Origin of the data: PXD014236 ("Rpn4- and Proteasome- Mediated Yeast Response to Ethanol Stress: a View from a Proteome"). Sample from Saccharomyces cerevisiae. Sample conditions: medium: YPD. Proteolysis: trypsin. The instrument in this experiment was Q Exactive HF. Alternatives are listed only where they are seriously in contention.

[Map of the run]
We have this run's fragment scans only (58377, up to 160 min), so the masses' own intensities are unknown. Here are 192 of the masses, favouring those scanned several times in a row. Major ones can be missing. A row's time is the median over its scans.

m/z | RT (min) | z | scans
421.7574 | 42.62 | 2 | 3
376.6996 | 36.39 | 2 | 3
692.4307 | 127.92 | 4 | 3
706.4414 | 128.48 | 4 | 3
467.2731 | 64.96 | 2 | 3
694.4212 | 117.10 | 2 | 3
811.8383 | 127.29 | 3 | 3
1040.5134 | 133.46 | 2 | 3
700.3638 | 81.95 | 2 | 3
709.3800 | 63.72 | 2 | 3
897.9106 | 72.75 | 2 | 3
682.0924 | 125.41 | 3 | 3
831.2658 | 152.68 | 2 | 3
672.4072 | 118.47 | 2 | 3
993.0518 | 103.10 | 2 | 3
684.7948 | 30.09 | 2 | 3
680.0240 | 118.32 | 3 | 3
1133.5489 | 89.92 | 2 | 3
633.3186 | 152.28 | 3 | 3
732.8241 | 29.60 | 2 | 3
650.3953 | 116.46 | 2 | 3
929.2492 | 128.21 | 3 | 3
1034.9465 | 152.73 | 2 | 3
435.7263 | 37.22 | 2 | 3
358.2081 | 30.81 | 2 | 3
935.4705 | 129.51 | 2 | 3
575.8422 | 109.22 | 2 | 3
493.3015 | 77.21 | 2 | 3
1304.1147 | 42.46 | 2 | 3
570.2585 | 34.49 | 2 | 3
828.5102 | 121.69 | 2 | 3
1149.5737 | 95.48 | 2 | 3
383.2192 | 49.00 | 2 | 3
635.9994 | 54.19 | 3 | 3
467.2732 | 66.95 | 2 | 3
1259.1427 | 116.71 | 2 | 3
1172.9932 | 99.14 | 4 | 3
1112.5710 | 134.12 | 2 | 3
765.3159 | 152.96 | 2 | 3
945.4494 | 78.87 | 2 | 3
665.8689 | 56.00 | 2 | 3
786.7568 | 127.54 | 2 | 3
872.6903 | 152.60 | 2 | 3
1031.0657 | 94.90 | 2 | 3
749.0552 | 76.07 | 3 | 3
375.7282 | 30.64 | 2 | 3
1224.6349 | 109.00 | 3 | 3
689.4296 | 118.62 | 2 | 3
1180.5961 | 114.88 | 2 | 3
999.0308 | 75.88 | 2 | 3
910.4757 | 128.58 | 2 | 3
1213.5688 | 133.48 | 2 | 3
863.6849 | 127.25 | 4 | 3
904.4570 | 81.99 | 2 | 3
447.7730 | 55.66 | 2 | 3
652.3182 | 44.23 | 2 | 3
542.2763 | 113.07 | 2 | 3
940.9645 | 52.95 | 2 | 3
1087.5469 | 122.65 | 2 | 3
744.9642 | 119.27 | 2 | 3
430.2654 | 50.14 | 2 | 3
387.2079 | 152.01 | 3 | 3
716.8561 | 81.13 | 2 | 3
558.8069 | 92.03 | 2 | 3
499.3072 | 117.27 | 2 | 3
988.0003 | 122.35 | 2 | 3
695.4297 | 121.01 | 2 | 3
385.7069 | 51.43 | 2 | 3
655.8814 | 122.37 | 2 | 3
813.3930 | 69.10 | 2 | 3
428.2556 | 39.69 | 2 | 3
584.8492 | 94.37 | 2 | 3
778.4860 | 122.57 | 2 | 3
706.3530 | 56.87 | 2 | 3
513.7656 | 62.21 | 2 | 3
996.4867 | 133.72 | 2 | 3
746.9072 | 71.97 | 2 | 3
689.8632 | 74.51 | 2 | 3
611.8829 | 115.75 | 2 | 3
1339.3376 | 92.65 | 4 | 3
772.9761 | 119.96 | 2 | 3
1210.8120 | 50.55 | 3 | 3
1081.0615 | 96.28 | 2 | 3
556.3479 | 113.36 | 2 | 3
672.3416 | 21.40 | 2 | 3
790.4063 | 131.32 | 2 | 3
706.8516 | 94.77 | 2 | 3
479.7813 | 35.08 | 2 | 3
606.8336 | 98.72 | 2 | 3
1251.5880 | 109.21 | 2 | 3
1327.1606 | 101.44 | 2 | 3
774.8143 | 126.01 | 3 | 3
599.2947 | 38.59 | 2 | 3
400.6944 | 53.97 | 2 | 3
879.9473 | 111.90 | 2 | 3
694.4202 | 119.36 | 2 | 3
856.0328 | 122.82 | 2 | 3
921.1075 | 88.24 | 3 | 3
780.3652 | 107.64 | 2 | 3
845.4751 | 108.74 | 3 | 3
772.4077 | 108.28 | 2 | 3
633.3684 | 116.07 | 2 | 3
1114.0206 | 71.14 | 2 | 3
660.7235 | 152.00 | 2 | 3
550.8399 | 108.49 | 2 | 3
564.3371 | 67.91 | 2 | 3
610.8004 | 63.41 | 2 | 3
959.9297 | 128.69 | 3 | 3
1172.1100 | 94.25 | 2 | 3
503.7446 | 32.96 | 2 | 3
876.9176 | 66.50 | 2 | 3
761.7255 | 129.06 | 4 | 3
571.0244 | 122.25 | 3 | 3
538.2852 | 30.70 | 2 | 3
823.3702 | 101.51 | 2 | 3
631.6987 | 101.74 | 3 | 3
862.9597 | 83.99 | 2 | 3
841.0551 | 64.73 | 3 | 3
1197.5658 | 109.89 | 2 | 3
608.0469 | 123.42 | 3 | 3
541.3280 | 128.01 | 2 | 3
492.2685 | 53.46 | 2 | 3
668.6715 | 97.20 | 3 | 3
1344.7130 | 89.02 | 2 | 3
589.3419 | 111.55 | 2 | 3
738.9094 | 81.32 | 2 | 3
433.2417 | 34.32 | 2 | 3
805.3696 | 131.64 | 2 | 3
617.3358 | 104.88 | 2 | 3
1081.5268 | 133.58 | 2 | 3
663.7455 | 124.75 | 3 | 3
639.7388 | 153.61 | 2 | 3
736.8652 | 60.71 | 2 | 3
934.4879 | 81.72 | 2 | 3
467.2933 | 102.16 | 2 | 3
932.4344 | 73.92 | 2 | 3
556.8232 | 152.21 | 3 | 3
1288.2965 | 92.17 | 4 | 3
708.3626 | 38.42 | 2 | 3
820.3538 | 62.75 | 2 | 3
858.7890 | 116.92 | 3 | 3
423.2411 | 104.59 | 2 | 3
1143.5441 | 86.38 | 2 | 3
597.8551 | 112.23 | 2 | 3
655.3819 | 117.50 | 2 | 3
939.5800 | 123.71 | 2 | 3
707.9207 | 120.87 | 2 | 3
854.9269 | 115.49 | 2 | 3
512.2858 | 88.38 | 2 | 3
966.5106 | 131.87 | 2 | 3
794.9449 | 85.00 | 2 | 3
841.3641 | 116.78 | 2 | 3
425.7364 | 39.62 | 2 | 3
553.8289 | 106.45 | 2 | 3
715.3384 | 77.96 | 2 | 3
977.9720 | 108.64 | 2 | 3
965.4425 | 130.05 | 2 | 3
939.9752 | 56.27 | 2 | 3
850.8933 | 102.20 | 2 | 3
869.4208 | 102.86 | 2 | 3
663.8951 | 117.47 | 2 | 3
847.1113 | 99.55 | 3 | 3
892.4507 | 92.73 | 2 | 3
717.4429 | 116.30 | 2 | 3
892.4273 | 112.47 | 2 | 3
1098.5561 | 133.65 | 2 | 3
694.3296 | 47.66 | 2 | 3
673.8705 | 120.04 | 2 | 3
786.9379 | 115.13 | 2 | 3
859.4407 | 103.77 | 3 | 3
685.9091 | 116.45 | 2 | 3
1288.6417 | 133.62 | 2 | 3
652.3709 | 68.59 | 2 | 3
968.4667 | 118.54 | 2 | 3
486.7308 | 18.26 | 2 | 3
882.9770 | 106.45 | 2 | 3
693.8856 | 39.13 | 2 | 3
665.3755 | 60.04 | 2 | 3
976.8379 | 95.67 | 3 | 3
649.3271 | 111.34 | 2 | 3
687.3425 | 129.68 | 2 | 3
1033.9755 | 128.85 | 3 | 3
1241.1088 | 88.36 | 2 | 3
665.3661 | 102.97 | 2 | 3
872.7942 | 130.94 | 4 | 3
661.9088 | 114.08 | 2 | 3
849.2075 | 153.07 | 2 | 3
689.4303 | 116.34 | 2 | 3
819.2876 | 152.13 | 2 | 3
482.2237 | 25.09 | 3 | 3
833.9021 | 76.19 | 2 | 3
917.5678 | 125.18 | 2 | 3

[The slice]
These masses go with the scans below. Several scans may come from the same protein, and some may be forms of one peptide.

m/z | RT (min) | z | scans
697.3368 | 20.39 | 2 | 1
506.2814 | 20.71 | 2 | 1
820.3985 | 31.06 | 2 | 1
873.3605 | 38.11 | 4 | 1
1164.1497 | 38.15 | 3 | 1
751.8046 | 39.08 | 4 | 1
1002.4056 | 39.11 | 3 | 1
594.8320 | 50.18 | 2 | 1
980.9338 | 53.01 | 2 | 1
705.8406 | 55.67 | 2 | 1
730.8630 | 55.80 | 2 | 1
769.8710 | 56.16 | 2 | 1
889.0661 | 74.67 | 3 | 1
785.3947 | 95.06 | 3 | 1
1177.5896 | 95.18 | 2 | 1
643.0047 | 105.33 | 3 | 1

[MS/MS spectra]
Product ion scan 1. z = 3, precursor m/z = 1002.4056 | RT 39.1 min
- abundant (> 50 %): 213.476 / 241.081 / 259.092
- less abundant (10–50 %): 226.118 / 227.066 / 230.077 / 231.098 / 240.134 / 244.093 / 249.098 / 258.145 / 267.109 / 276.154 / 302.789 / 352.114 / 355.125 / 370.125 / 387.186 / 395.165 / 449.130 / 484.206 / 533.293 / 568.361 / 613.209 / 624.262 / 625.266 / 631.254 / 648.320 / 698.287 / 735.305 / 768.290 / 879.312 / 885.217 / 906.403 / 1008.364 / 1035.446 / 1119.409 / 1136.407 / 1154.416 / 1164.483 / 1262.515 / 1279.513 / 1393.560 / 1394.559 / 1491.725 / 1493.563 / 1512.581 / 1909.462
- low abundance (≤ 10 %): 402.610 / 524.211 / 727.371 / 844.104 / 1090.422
Sequence: EEENEEQHELEDVNDEEEEDKEEK picked at isotope +2
Confidence: 0.90
From: Nuclear polyadenylated RNA-binding protein 3 (NAB3, P38996)
What each peak is:
241.081 → b2-H2O
259.092 → b2
533.293 → y4
231.098 → a2
648.320 → y5
258.145 → y2-H2O
387.186 → y3-H2O
244.093 → internal EN
613.209 → b5-H2O
249.098 → internal HE-H2O
1164.483 → y9
1279.513 → y10
1035.446 → y8
1154.416 → b9
1493.563 → b12-H2O
1394.559 → y11 isotope
1136.407 → b9-H2O
370.125 → b3-H2O
1393.560 → y11
276.154 → y2
906.403 → y7
267.109 → internal HE
230.077 → internal ND
631.254 → y10-H2O 2+
395.165 → internal EQH
524.211 → internal EEQH

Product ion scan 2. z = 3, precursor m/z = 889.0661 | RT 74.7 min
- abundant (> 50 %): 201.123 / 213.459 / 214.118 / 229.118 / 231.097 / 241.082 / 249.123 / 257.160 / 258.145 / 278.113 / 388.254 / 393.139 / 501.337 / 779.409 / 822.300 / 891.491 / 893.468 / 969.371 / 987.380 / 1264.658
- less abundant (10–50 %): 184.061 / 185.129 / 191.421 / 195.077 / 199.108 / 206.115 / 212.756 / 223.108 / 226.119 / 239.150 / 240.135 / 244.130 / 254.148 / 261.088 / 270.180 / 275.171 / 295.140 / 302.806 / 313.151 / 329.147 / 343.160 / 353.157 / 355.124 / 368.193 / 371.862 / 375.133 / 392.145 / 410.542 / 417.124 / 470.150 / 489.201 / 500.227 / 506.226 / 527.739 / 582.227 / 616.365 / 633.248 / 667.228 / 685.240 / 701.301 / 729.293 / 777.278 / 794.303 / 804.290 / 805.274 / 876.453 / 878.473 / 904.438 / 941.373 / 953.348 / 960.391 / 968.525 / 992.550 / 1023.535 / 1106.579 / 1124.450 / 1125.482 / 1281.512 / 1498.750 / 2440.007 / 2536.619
Sequence: EENDNTHFPTNMENVNYDLLQK
Confidence: 0.90
From: Nuclear polyadenylated RNA-binding protein 3 (NAB3, P38996)
What each peak is:
893.468 → y7
258.145 → y2-NH3
822.300 → b7-H2O
241.082 → b2-H2O
969.371 → b8-H2O
393.139 → internal NYD
231.097 → a2
257.160 → y2-H2O
501.337 → y4
987.380 → b8
388.254 → y3
313.151 → internal PTN
275.171 → y2
616.365 → y5
506.226 → internal NYDL
685.240 → b6-H2O
375.133 → internal NME
355.124 → b3-H2O
1281.512 → b11-H2O
876.453 → y7-NH3
500.227 → internal NTHF
295.140 → internal PTN-H2O
1106.579 → y9
470.150 → b4-H2O
904.438 → y15-H2O 2+
343.160 → internal ENV
353.157 → internal NTH

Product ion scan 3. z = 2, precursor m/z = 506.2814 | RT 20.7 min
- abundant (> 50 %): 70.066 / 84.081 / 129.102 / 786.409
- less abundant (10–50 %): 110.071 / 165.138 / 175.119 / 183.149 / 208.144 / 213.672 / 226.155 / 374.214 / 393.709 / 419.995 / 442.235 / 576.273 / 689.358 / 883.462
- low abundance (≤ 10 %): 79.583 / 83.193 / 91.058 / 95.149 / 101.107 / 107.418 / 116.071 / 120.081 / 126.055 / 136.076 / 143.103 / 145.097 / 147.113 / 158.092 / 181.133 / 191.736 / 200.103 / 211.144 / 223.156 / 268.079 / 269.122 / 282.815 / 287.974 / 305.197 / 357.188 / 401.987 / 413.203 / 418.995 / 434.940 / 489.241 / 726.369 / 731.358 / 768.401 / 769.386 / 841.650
Sequence: KPPLSDAQR
Confidence: 0.99
From: Nuclear polyadenylated RNA-binding protein 3 (NAB3, P38996)
What each peak is:
786.409 → y7
70.066 → immonium P
84.081 → immonium K-NH3
374.214 → y3
576.273 → y5
442.235 → y8 2+
183.149 → internal PL-CO
689.358 → y6
175.119 → y1
393.709 → y7 2+
226.155 → b2
883.462 → y8
208.144 → b2-H2O
211.144 → internal PL
489.241 → y4
413.203 → internal PLSD
769.386 → y7-NH3
305.197 → b3-H2O
768.401 → y7-H2O
200.103 → internal AQ
101.107 → a1
357.188 → y3-NH3
158.092 → y1-NH3

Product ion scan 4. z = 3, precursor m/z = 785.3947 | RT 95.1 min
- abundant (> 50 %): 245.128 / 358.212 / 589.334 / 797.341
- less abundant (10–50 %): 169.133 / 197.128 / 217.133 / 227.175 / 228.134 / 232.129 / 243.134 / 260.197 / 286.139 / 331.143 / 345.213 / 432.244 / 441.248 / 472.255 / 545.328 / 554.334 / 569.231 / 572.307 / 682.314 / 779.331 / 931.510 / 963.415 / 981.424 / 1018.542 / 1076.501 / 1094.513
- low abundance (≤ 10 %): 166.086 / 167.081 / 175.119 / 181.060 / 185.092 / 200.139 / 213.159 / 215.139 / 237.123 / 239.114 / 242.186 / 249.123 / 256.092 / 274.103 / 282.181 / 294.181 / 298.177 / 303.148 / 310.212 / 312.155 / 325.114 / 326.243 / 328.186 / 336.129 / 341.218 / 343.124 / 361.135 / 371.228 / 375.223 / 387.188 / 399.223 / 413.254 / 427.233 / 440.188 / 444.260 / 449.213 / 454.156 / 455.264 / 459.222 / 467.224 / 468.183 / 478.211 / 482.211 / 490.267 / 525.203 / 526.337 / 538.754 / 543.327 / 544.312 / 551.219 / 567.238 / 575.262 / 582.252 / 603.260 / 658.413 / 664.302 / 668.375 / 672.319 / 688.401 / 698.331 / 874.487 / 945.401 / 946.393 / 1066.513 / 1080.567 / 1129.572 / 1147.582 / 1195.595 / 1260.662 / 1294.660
Sequence: NTDHTLDPSLLESGSEILGDLK
Confidence: 0.99
From: DNA-directed RNA polymerase II subunit RPB1 (RPO21, P04050)
What each peak is:
797.341 → b7
963.415 → b9-H2O
260.197 → y2
545.328 → y5
432.244 → y4
1018.542 → y10
1094.513 → b10
569.231 → b5
981.424 → b9
779.331 → b7-H2O
1076.501 → b10-H2O
682.314 → b6
286.139 → internal LGD
931.510 → y9
1147.582 → y11
468.183 → b4
658.413 → y6
664.302 → b6-H2O
467.224 → internal DHTL
874.487 → y8
256.092 → internal ESG-H2O
274.103 → internal ESG
399.223 → internal ILGD
361.135 → internal ESGS
387.188 → internal LESG
551.219 → b5-H2O
1129.572 → y11-H2O
375.223 → y3
440.188 → a4
538.754 → b10-H2O 2+
482.211 → b9-H2O 2+
1066.513 → a10
1260.662 → y12
298.177 → internal PSL
242.186 → y2-H2O

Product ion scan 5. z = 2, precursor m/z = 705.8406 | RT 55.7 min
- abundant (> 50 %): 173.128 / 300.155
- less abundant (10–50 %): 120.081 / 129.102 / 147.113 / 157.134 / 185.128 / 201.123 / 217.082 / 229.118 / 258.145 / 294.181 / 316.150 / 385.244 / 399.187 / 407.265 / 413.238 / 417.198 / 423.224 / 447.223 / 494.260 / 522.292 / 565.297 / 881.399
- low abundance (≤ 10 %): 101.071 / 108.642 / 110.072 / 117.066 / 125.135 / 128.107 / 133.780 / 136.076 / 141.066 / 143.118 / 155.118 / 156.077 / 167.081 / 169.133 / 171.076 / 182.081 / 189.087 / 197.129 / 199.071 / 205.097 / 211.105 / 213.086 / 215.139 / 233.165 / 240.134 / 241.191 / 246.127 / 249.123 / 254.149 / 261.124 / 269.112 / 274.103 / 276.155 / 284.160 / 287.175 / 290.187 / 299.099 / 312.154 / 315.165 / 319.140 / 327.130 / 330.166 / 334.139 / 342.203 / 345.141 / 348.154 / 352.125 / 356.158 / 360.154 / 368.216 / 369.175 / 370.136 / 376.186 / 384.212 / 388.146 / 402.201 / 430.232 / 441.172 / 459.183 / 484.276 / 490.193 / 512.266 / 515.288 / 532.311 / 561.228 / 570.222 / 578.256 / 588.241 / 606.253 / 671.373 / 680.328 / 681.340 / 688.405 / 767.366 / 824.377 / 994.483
Sequence: SLDTIGGSDAAFEK
Confidence: 0.99
From: DNA-directed RNA polymerase II subunit RPB1 (RPO21, P04050)
What each peak is:
173.128 → a2
201.123 → b2
147.113 → y1
881.399 → y9
129.102 → y1-H2O
217.082 → internal DT
120.081 → immonium F
423.224 → y3
316.150 → b3
399.187 → b4-H2O
417.198 → b4
229.118 → internal LD
565.297 → y5
258.145 → y2-H2O
494.260 → y4
199.071 → internal DT-H2O
276.155 → y2
189.087 → internal DT-CO
824.377 → y8
312.154 → internal LDT-H2O
197.129 → internal TI-H2O
215.139 → internal TI
994.483 → y10
330.166 → internal LDT
274.103 → internal SDA
345.141 → internal SDAA
315.165 → internal IGGS
512.266 → b5-H2O
680.328 → y6
348.154 → internal AFE

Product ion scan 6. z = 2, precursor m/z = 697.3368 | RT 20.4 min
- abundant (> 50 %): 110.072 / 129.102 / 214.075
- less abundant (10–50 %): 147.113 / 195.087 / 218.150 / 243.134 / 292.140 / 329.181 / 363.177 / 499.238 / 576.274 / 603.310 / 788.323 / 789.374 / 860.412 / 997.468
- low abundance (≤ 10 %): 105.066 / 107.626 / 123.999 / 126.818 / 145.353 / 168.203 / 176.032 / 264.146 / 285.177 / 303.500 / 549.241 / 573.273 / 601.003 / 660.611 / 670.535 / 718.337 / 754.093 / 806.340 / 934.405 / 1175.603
Sequence: LEPGHAADQEQAK
Confidence: 0.99
From: DNA-directed RNA polymerase II subunit RPB1 (RPO21, P04050)
What each peak is:
110.072 → immonium H
129.102 → y1-H2O
860.412 → y8
499.238 → y9 2+
576.274 → y11 2+
329.181 → y3-NH3
789.374 → y7
243.134 → b2
603.310 → y5
292.140 → internal PGH
997.468 → y9
218.150 → y2
147.113 → y1
195.087 → internal GH
363.177 → internal PGHA
718.337 → y6
549.241 → internal PGHAAD

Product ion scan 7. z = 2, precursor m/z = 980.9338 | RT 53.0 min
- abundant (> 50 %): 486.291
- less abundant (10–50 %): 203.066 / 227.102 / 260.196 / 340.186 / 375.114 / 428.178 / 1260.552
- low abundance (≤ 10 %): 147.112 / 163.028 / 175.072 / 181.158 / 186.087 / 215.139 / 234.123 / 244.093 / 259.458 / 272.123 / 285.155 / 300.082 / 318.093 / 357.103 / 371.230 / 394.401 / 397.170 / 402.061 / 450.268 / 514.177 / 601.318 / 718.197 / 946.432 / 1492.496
Sequence: DSDGVQVANESEEDPELK
Confidence: 0.99
From: Peroxisomal membrane protein import receptor PEX19 (PEX19, Q07418)
What each peak is:
486.291 → y4
260.196 → y2
227.102 → internal PE
375.114 → b4
1260.552 → y11
203.066 → b2
340.186 → internal PEL
147.112 → y1
946.432 → y8
300.082 → b3-H2O
357.103 → b4-H2O
272.123 → internal DGV
175.072 → a2
601.318 → y5
318.093 → b3
244.093 → internal NE
285.155 → internal GVQ
371.230 → y3-H2O
186.087 → internal AN

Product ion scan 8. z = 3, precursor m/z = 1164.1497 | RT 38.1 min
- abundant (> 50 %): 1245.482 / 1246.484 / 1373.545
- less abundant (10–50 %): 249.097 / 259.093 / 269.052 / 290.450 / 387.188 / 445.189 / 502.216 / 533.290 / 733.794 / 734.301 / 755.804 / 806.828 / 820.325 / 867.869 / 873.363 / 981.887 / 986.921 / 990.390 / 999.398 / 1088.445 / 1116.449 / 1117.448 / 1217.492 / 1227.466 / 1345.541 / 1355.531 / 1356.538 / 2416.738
Sequence: EAEREEENEEQHELEDVNDEEEEDKEEK picked at isotope +2
Confidence: 0.90
From: Nuclear polyadenylated RNA-binding protein 3 (NAB3, P38996)
What each peak is:
1373.545 → b11
1246.484 → b10 isotope
1245.482 → b10
820.325 → b13 2+
873.363 → b7
1356.538 → b22 2+
1227.466 → b10-H2O
1217.492 → a10
1117.448 → b9 isotope
1116.449 → b9
1088.445 → a9
533.290 → y4
1345.541 → a11
990.390 → b16-NH3 2+
1355.531 → b11-H2O
387.188 → y3-H2O
259.093 → internal EE
755.804 → b12 2+
867.869 → b14-H2O 2+
445.189 → y7-NH3 2+
502.216 → internal EEDK

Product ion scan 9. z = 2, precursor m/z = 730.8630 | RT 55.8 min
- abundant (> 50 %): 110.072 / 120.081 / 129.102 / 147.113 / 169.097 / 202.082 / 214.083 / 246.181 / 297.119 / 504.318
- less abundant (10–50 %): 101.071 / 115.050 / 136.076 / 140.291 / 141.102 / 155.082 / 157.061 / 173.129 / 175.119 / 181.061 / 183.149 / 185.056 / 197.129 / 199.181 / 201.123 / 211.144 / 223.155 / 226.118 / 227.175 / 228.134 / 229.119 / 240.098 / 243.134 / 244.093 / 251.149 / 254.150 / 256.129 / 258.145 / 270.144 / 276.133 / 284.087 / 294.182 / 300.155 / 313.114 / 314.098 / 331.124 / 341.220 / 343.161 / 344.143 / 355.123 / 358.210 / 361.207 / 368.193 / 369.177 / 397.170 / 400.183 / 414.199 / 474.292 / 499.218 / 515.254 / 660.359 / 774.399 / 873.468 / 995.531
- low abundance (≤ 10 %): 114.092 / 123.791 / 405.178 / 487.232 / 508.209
Sequence: SNESGLVNADLDVK
Confidence: 0.99
From: DNA-directed RNA polymerase II subunit RPB1 (RPO21, P04050)
What each peak is:
129.102 → y1-H2O
202.082 → b2
147.113 → y1
246.181 → y2
774.399 → y7
185.056 → b2-NH3
300.155 → internal ADL
314.098 → b3-NH3
873.468 → y8
258.145 → internal SGL
361.207 → y3
474.292 → y4
414.199 → internal NADL
331.124 → b3
313.114 → b3-H2O
660.359 → y6
344.143 → internal DLD
400.183 → internal VNAD

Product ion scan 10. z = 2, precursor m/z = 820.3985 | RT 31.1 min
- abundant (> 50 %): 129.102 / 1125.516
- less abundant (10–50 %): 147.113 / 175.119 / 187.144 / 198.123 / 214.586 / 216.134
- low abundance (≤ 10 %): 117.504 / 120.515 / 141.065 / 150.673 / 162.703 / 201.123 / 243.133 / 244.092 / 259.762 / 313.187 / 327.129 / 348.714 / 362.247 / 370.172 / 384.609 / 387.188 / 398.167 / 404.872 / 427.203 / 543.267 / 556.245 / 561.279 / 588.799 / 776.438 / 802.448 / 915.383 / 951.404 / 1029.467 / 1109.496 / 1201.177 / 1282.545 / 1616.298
Sequence: ADLSKPITEEEHDR
Confidence: 0.90
From: Nuclear polyadenylated RNA-binding protein 3 (NAB3, P38996)
What each peak is:
1125.516 → y9
175.119 → y1
915.383 → y7
313.187 → internal SKP
556.245 → y4
387.188 → b4
427.203 → y3

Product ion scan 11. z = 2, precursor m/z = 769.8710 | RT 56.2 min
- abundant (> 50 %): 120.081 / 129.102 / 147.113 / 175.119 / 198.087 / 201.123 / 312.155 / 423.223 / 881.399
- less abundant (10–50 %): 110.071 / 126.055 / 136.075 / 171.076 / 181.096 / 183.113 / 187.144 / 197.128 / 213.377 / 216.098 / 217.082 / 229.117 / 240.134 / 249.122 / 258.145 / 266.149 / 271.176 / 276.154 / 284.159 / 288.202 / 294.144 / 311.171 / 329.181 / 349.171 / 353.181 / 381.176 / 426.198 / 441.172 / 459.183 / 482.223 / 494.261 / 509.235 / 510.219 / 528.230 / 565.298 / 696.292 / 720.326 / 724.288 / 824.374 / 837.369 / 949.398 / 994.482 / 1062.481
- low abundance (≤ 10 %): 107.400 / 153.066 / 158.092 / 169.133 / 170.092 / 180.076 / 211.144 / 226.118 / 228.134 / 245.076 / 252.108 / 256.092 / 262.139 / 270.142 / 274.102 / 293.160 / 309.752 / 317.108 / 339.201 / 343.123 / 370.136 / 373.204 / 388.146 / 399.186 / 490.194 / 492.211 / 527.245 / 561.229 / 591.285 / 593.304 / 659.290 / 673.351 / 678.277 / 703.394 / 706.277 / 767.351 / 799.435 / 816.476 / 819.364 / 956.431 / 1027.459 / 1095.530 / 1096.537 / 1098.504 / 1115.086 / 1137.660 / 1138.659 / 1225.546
Against scan 5, this peptide measures about 128.06 Da heavier. Shared peaks include scan 5's y1, y2, y3, y4, y5, y8, y9 and y10. Shifted by that mass: that scan's b2 to 329.181 (b3 here).
Sequence: QSLDTIGGSDAAFEK
Confidence: 0.99
From: DNA-directed RNA polymerase II subunit RPB1 (RPO21, P04050)
What each peak is:
881.399 → y9
147.113 → y1
129.102 → y1-H2O
423.223 → y3
312.155 → b3-NH3
120.081 → immonium F
201.123 → internal SL
198.087 → b2-H2O
217.082 → internal DT
258.145 → y2-H2O
494.261 → y4
565.298 → y5
216.098 → b2
426.198 → b4-H2O
528.230 → b5-NH3
311.171 → b3-H2O
824.374 → y8
276.154 → y2
229.117 → internal LD
994.482 → y10
183.113 → internal SL-H2O
329.181 → b3
317.108 → internal GGSD
527.245 → b5-H2O
228.134 → internal IGG
956.431 → b10-H2O
1098.504 → b12-H2O
767.351 → y7
274.102 → internal SDA
1096.537 → y11 isotope
1095.530 → y11
1027.459 → b11-H2O
256.092 → internal SDA-H2O
Likely co-fragmented peptide: EDLDNHLIQISDK, 2+, precursor 770.39. Ions: b2 245.076, y2 262.139, y3 349.171, y6 703.394, b6 724.288, y7 816.476, b7 837.369

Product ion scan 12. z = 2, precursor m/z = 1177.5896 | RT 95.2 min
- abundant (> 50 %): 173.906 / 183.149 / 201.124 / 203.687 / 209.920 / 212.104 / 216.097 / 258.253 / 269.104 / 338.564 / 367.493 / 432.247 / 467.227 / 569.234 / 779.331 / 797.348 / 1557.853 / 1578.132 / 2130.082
Same neutral mass as scan 4, at another charge and at about the same time. Recurring here: scan 4's b5, b7 and y4.
Sequence: NTDHTLDPSLLESGSEILGDLK
Confidence: 0.60
From: DNA-directed RNA polymerase II subunit RPB1 (RPO21, P04050), if the peptide is right
What each peak is:
797.348 → b7
1557.853 → y15
432.247 → y4
569.234 → b5
779.331 → b7-H2O
467.227 → internal DHTL
216.097 → b2

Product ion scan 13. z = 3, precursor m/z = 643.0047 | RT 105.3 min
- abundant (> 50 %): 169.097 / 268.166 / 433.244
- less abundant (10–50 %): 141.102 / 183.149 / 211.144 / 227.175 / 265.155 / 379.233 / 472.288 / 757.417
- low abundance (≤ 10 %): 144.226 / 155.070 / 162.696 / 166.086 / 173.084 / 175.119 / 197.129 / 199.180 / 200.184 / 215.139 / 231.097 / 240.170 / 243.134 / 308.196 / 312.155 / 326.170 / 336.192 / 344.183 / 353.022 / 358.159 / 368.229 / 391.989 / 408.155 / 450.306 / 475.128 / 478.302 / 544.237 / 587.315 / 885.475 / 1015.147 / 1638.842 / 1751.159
Sequence: VTELLDELEQLGDSPIR
Confidence: 0.90
From: Peroxisomal membrane protein import receptor PEX19 (PEX19, Q07418)
What each peak is:
472.288 → y4
757.417 → y7
312.155 → b3-H2O
587.315 → y5
175.119 → y1
885.475 → y8
368.229 → y3-NH3

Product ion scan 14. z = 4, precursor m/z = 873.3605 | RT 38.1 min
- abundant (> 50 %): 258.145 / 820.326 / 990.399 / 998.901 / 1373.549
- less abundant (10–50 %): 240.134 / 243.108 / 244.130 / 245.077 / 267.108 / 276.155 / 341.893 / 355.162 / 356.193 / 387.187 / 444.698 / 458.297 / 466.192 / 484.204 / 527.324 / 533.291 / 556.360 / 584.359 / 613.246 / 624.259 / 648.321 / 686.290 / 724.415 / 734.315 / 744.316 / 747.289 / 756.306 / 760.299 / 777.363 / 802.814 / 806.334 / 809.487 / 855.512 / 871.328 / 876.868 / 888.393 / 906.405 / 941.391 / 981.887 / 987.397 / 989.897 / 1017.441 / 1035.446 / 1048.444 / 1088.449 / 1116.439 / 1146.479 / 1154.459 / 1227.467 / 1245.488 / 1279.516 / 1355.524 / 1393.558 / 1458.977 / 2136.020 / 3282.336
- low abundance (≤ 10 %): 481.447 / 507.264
Sequence: EAEREEENEEQHELEDVNDEEEEDKEEK picked at isotope +2
Confidence: 0.98
From: Nuclear polyadenylated RNA-binding protein 3 (NAB3, P38996)
What each peak is:
1373.549 → b11
998.901 → b16 2+
820.326 → b13 2+
258.145 → y2-H2O
906.405 → y7
1245.488 → b10
533.291 → y4
1116.439 → b9
245.077 → internal ED
648.321 → y5
1035.446 → y8
1048.444 → b17 2+
876.868 → b14 2+
744.316 → b6
1146.479 → y9-H2O
387.187 → y3-H2O
987.397 → b8
777.363 → y6
1279.516 → y10
1154.459 → b19-NH3 2+
1088.449 → a9
267.108 → internal HE
941.391 → b15 2+
276.155 → y2
1227.467 → b10-H2O
1017.441 → y8-H2O
888.393 → y7-H2O
244.130 → internal DK
444.698 → y7-H2O 2+
1393.558 → y11
1355.524 → b11-H2O
747.289 → b12-NH3 2+

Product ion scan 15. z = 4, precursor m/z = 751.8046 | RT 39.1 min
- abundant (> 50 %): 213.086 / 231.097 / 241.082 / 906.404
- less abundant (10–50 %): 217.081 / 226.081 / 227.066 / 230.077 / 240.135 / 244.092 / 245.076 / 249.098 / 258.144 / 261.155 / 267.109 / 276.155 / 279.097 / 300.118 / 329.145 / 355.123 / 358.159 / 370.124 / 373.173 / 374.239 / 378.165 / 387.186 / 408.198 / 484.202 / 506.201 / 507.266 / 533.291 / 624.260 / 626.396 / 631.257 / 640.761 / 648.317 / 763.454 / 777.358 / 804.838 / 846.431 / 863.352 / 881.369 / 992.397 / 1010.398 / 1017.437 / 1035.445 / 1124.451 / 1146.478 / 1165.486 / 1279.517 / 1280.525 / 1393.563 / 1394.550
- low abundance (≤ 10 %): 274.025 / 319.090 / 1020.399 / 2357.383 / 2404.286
Sequence: EEENEEQHELEDVNDEEEEDKEEK picked at isotope +1
Confidence: 0.90
From: Nuclear polyadenylated RNA-binding protein 3 (NAB3, P38996)
What each peak is:
241.082 → b2-H2O
231.097 → a2
906.404 → y7
533.291 → y4
245.076 → internal ED
258.144 → y2-H2O
1035.445 → y8
777.358 → y6
230.077 → internal ND
387.186 → y3-H2O
1017.437 → y8-H2O
648.317 → y5
276.155 → y2
1393.563 → y11
244.092 → internal EN
227.066 → internal ED-H2O
249.098 → internal HE-H2O
226.081 → internal EN-H2O
1280.525 → y10 isotope
1279.517 → y10
631.257 → y10-H2O 2+
267.109 → internal HE
217.081 → internal ED-CO
358.159 → internal LED
1146.478 → y9-H2O
373.173 → internal EDK
370.124 → b3-H2O
329.145 → internal DVN

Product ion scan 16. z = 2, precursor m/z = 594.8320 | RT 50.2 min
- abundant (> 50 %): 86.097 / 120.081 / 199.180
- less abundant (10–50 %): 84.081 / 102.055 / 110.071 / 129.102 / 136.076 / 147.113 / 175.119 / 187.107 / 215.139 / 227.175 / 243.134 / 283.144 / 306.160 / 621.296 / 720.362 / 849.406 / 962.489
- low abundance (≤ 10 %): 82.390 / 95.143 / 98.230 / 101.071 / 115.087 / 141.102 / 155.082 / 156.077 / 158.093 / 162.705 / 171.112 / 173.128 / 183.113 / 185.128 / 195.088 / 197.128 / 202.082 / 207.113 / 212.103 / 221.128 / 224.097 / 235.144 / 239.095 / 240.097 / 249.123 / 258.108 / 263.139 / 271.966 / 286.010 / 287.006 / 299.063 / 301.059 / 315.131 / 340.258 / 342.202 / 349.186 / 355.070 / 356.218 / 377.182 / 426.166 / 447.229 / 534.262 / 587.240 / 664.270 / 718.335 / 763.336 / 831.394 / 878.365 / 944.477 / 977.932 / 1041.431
Sequence: LILEVSSSNAR
Confidence: 0.99
From: Nuclear polyadenylated RNA-binding protein 3 (NAB3, P38996)
What each peak is:
86.097 → immonium L/I
199.180 → a2
227.175 → b2
621.296 → y6
720.362 → y7
962.489 → y9
243.134 → internal LE
849.406 → y8
215.139 → internal LE-CO
175.119 → y1
187.107 → internal VS
102.055 → immonium E
534.262 → y5
356.218 → internal ILE
158.093 → y1-NH3
447.229 → y4
831.394 → y8-H2O
202.082 → internal SN
342.202 → internal LEV
340.258 → b3
944.477 → y9-H2O

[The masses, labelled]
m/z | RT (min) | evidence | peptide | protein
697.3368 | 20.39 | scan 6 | LEPGHAADQEQAK | RPO21
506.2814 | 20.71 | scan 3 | KPPLSDAQR | NAB3
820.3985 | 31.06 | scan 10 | ADLSKPITEEEHDR | NAB3
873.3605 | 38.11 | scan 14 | EAEREEENEEQHELEDVNDEEEEDKEEK picked at isotope +2 | NAB3
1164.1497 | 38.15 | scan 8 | EAEREEENEEQHELEDVNDEEEEDKEEK picked at isotope +2 | NAB3
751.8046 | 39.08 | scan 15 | EEENEEQHELEDVNDEEEEDKEEK picked at isotope +1 | NAB3
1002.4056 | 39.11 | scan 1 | EEENEEQHELEDVNDEEEEDKEEK picked at isotope +2 | NAB3
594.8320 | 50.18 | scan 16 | LILEVSSSNAR | NAB3
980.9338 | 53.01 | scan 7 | DSDGVQVANESEEDPELK | PEX19
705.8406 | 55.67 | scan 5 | SLDTIGGSDAAFEK | RPO21
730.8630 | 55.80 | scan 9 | SNESGLVNADLDVK | RPO21
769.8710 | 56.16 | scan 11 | QSLDTIGGSDAAFEK | RPO21
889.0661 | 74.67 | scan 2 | EENDNTHFPTNMENVNYDLLQK | NAB3
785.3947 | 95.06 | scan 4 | NTDHTLDPSLLESGSEILGDLK | RPO21
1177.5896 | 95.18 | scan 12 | NTDHTLDPSLLESGSEILGDLK (uncertain) | RPO21, if the peptide is right
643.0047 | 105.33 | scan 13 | VTELLDELEQLGDSPIR | PEX19

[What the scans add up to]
- Scans 1, 2, 3, 8, 10, 14, 15 and 16: 6 peptides of Nuclear polyadenylated RNA-binding protein 3 (NAB3, P38996). These scans cover residues 49-76, 192-213, 281-289, 296-309 and 394-404 of its 802 residues.
- Scans 4, 5, 6, 9 and 11: 5 peptides of DNA-directed RNA polymerase II subunit RPB1 (RPO21, P04050). These scans cover residues 881-895, 903-924, 1120-1132 and 1474-1487 of its 1733 residues. Scan 12 may belong here too.
- Scans 7 and 13: 2 peptides of Peroxisomal membrane protein import receptor PEX19 (PEX19, Q07418). These scans cover residues 52-69 and 284-300 of its 342 residues.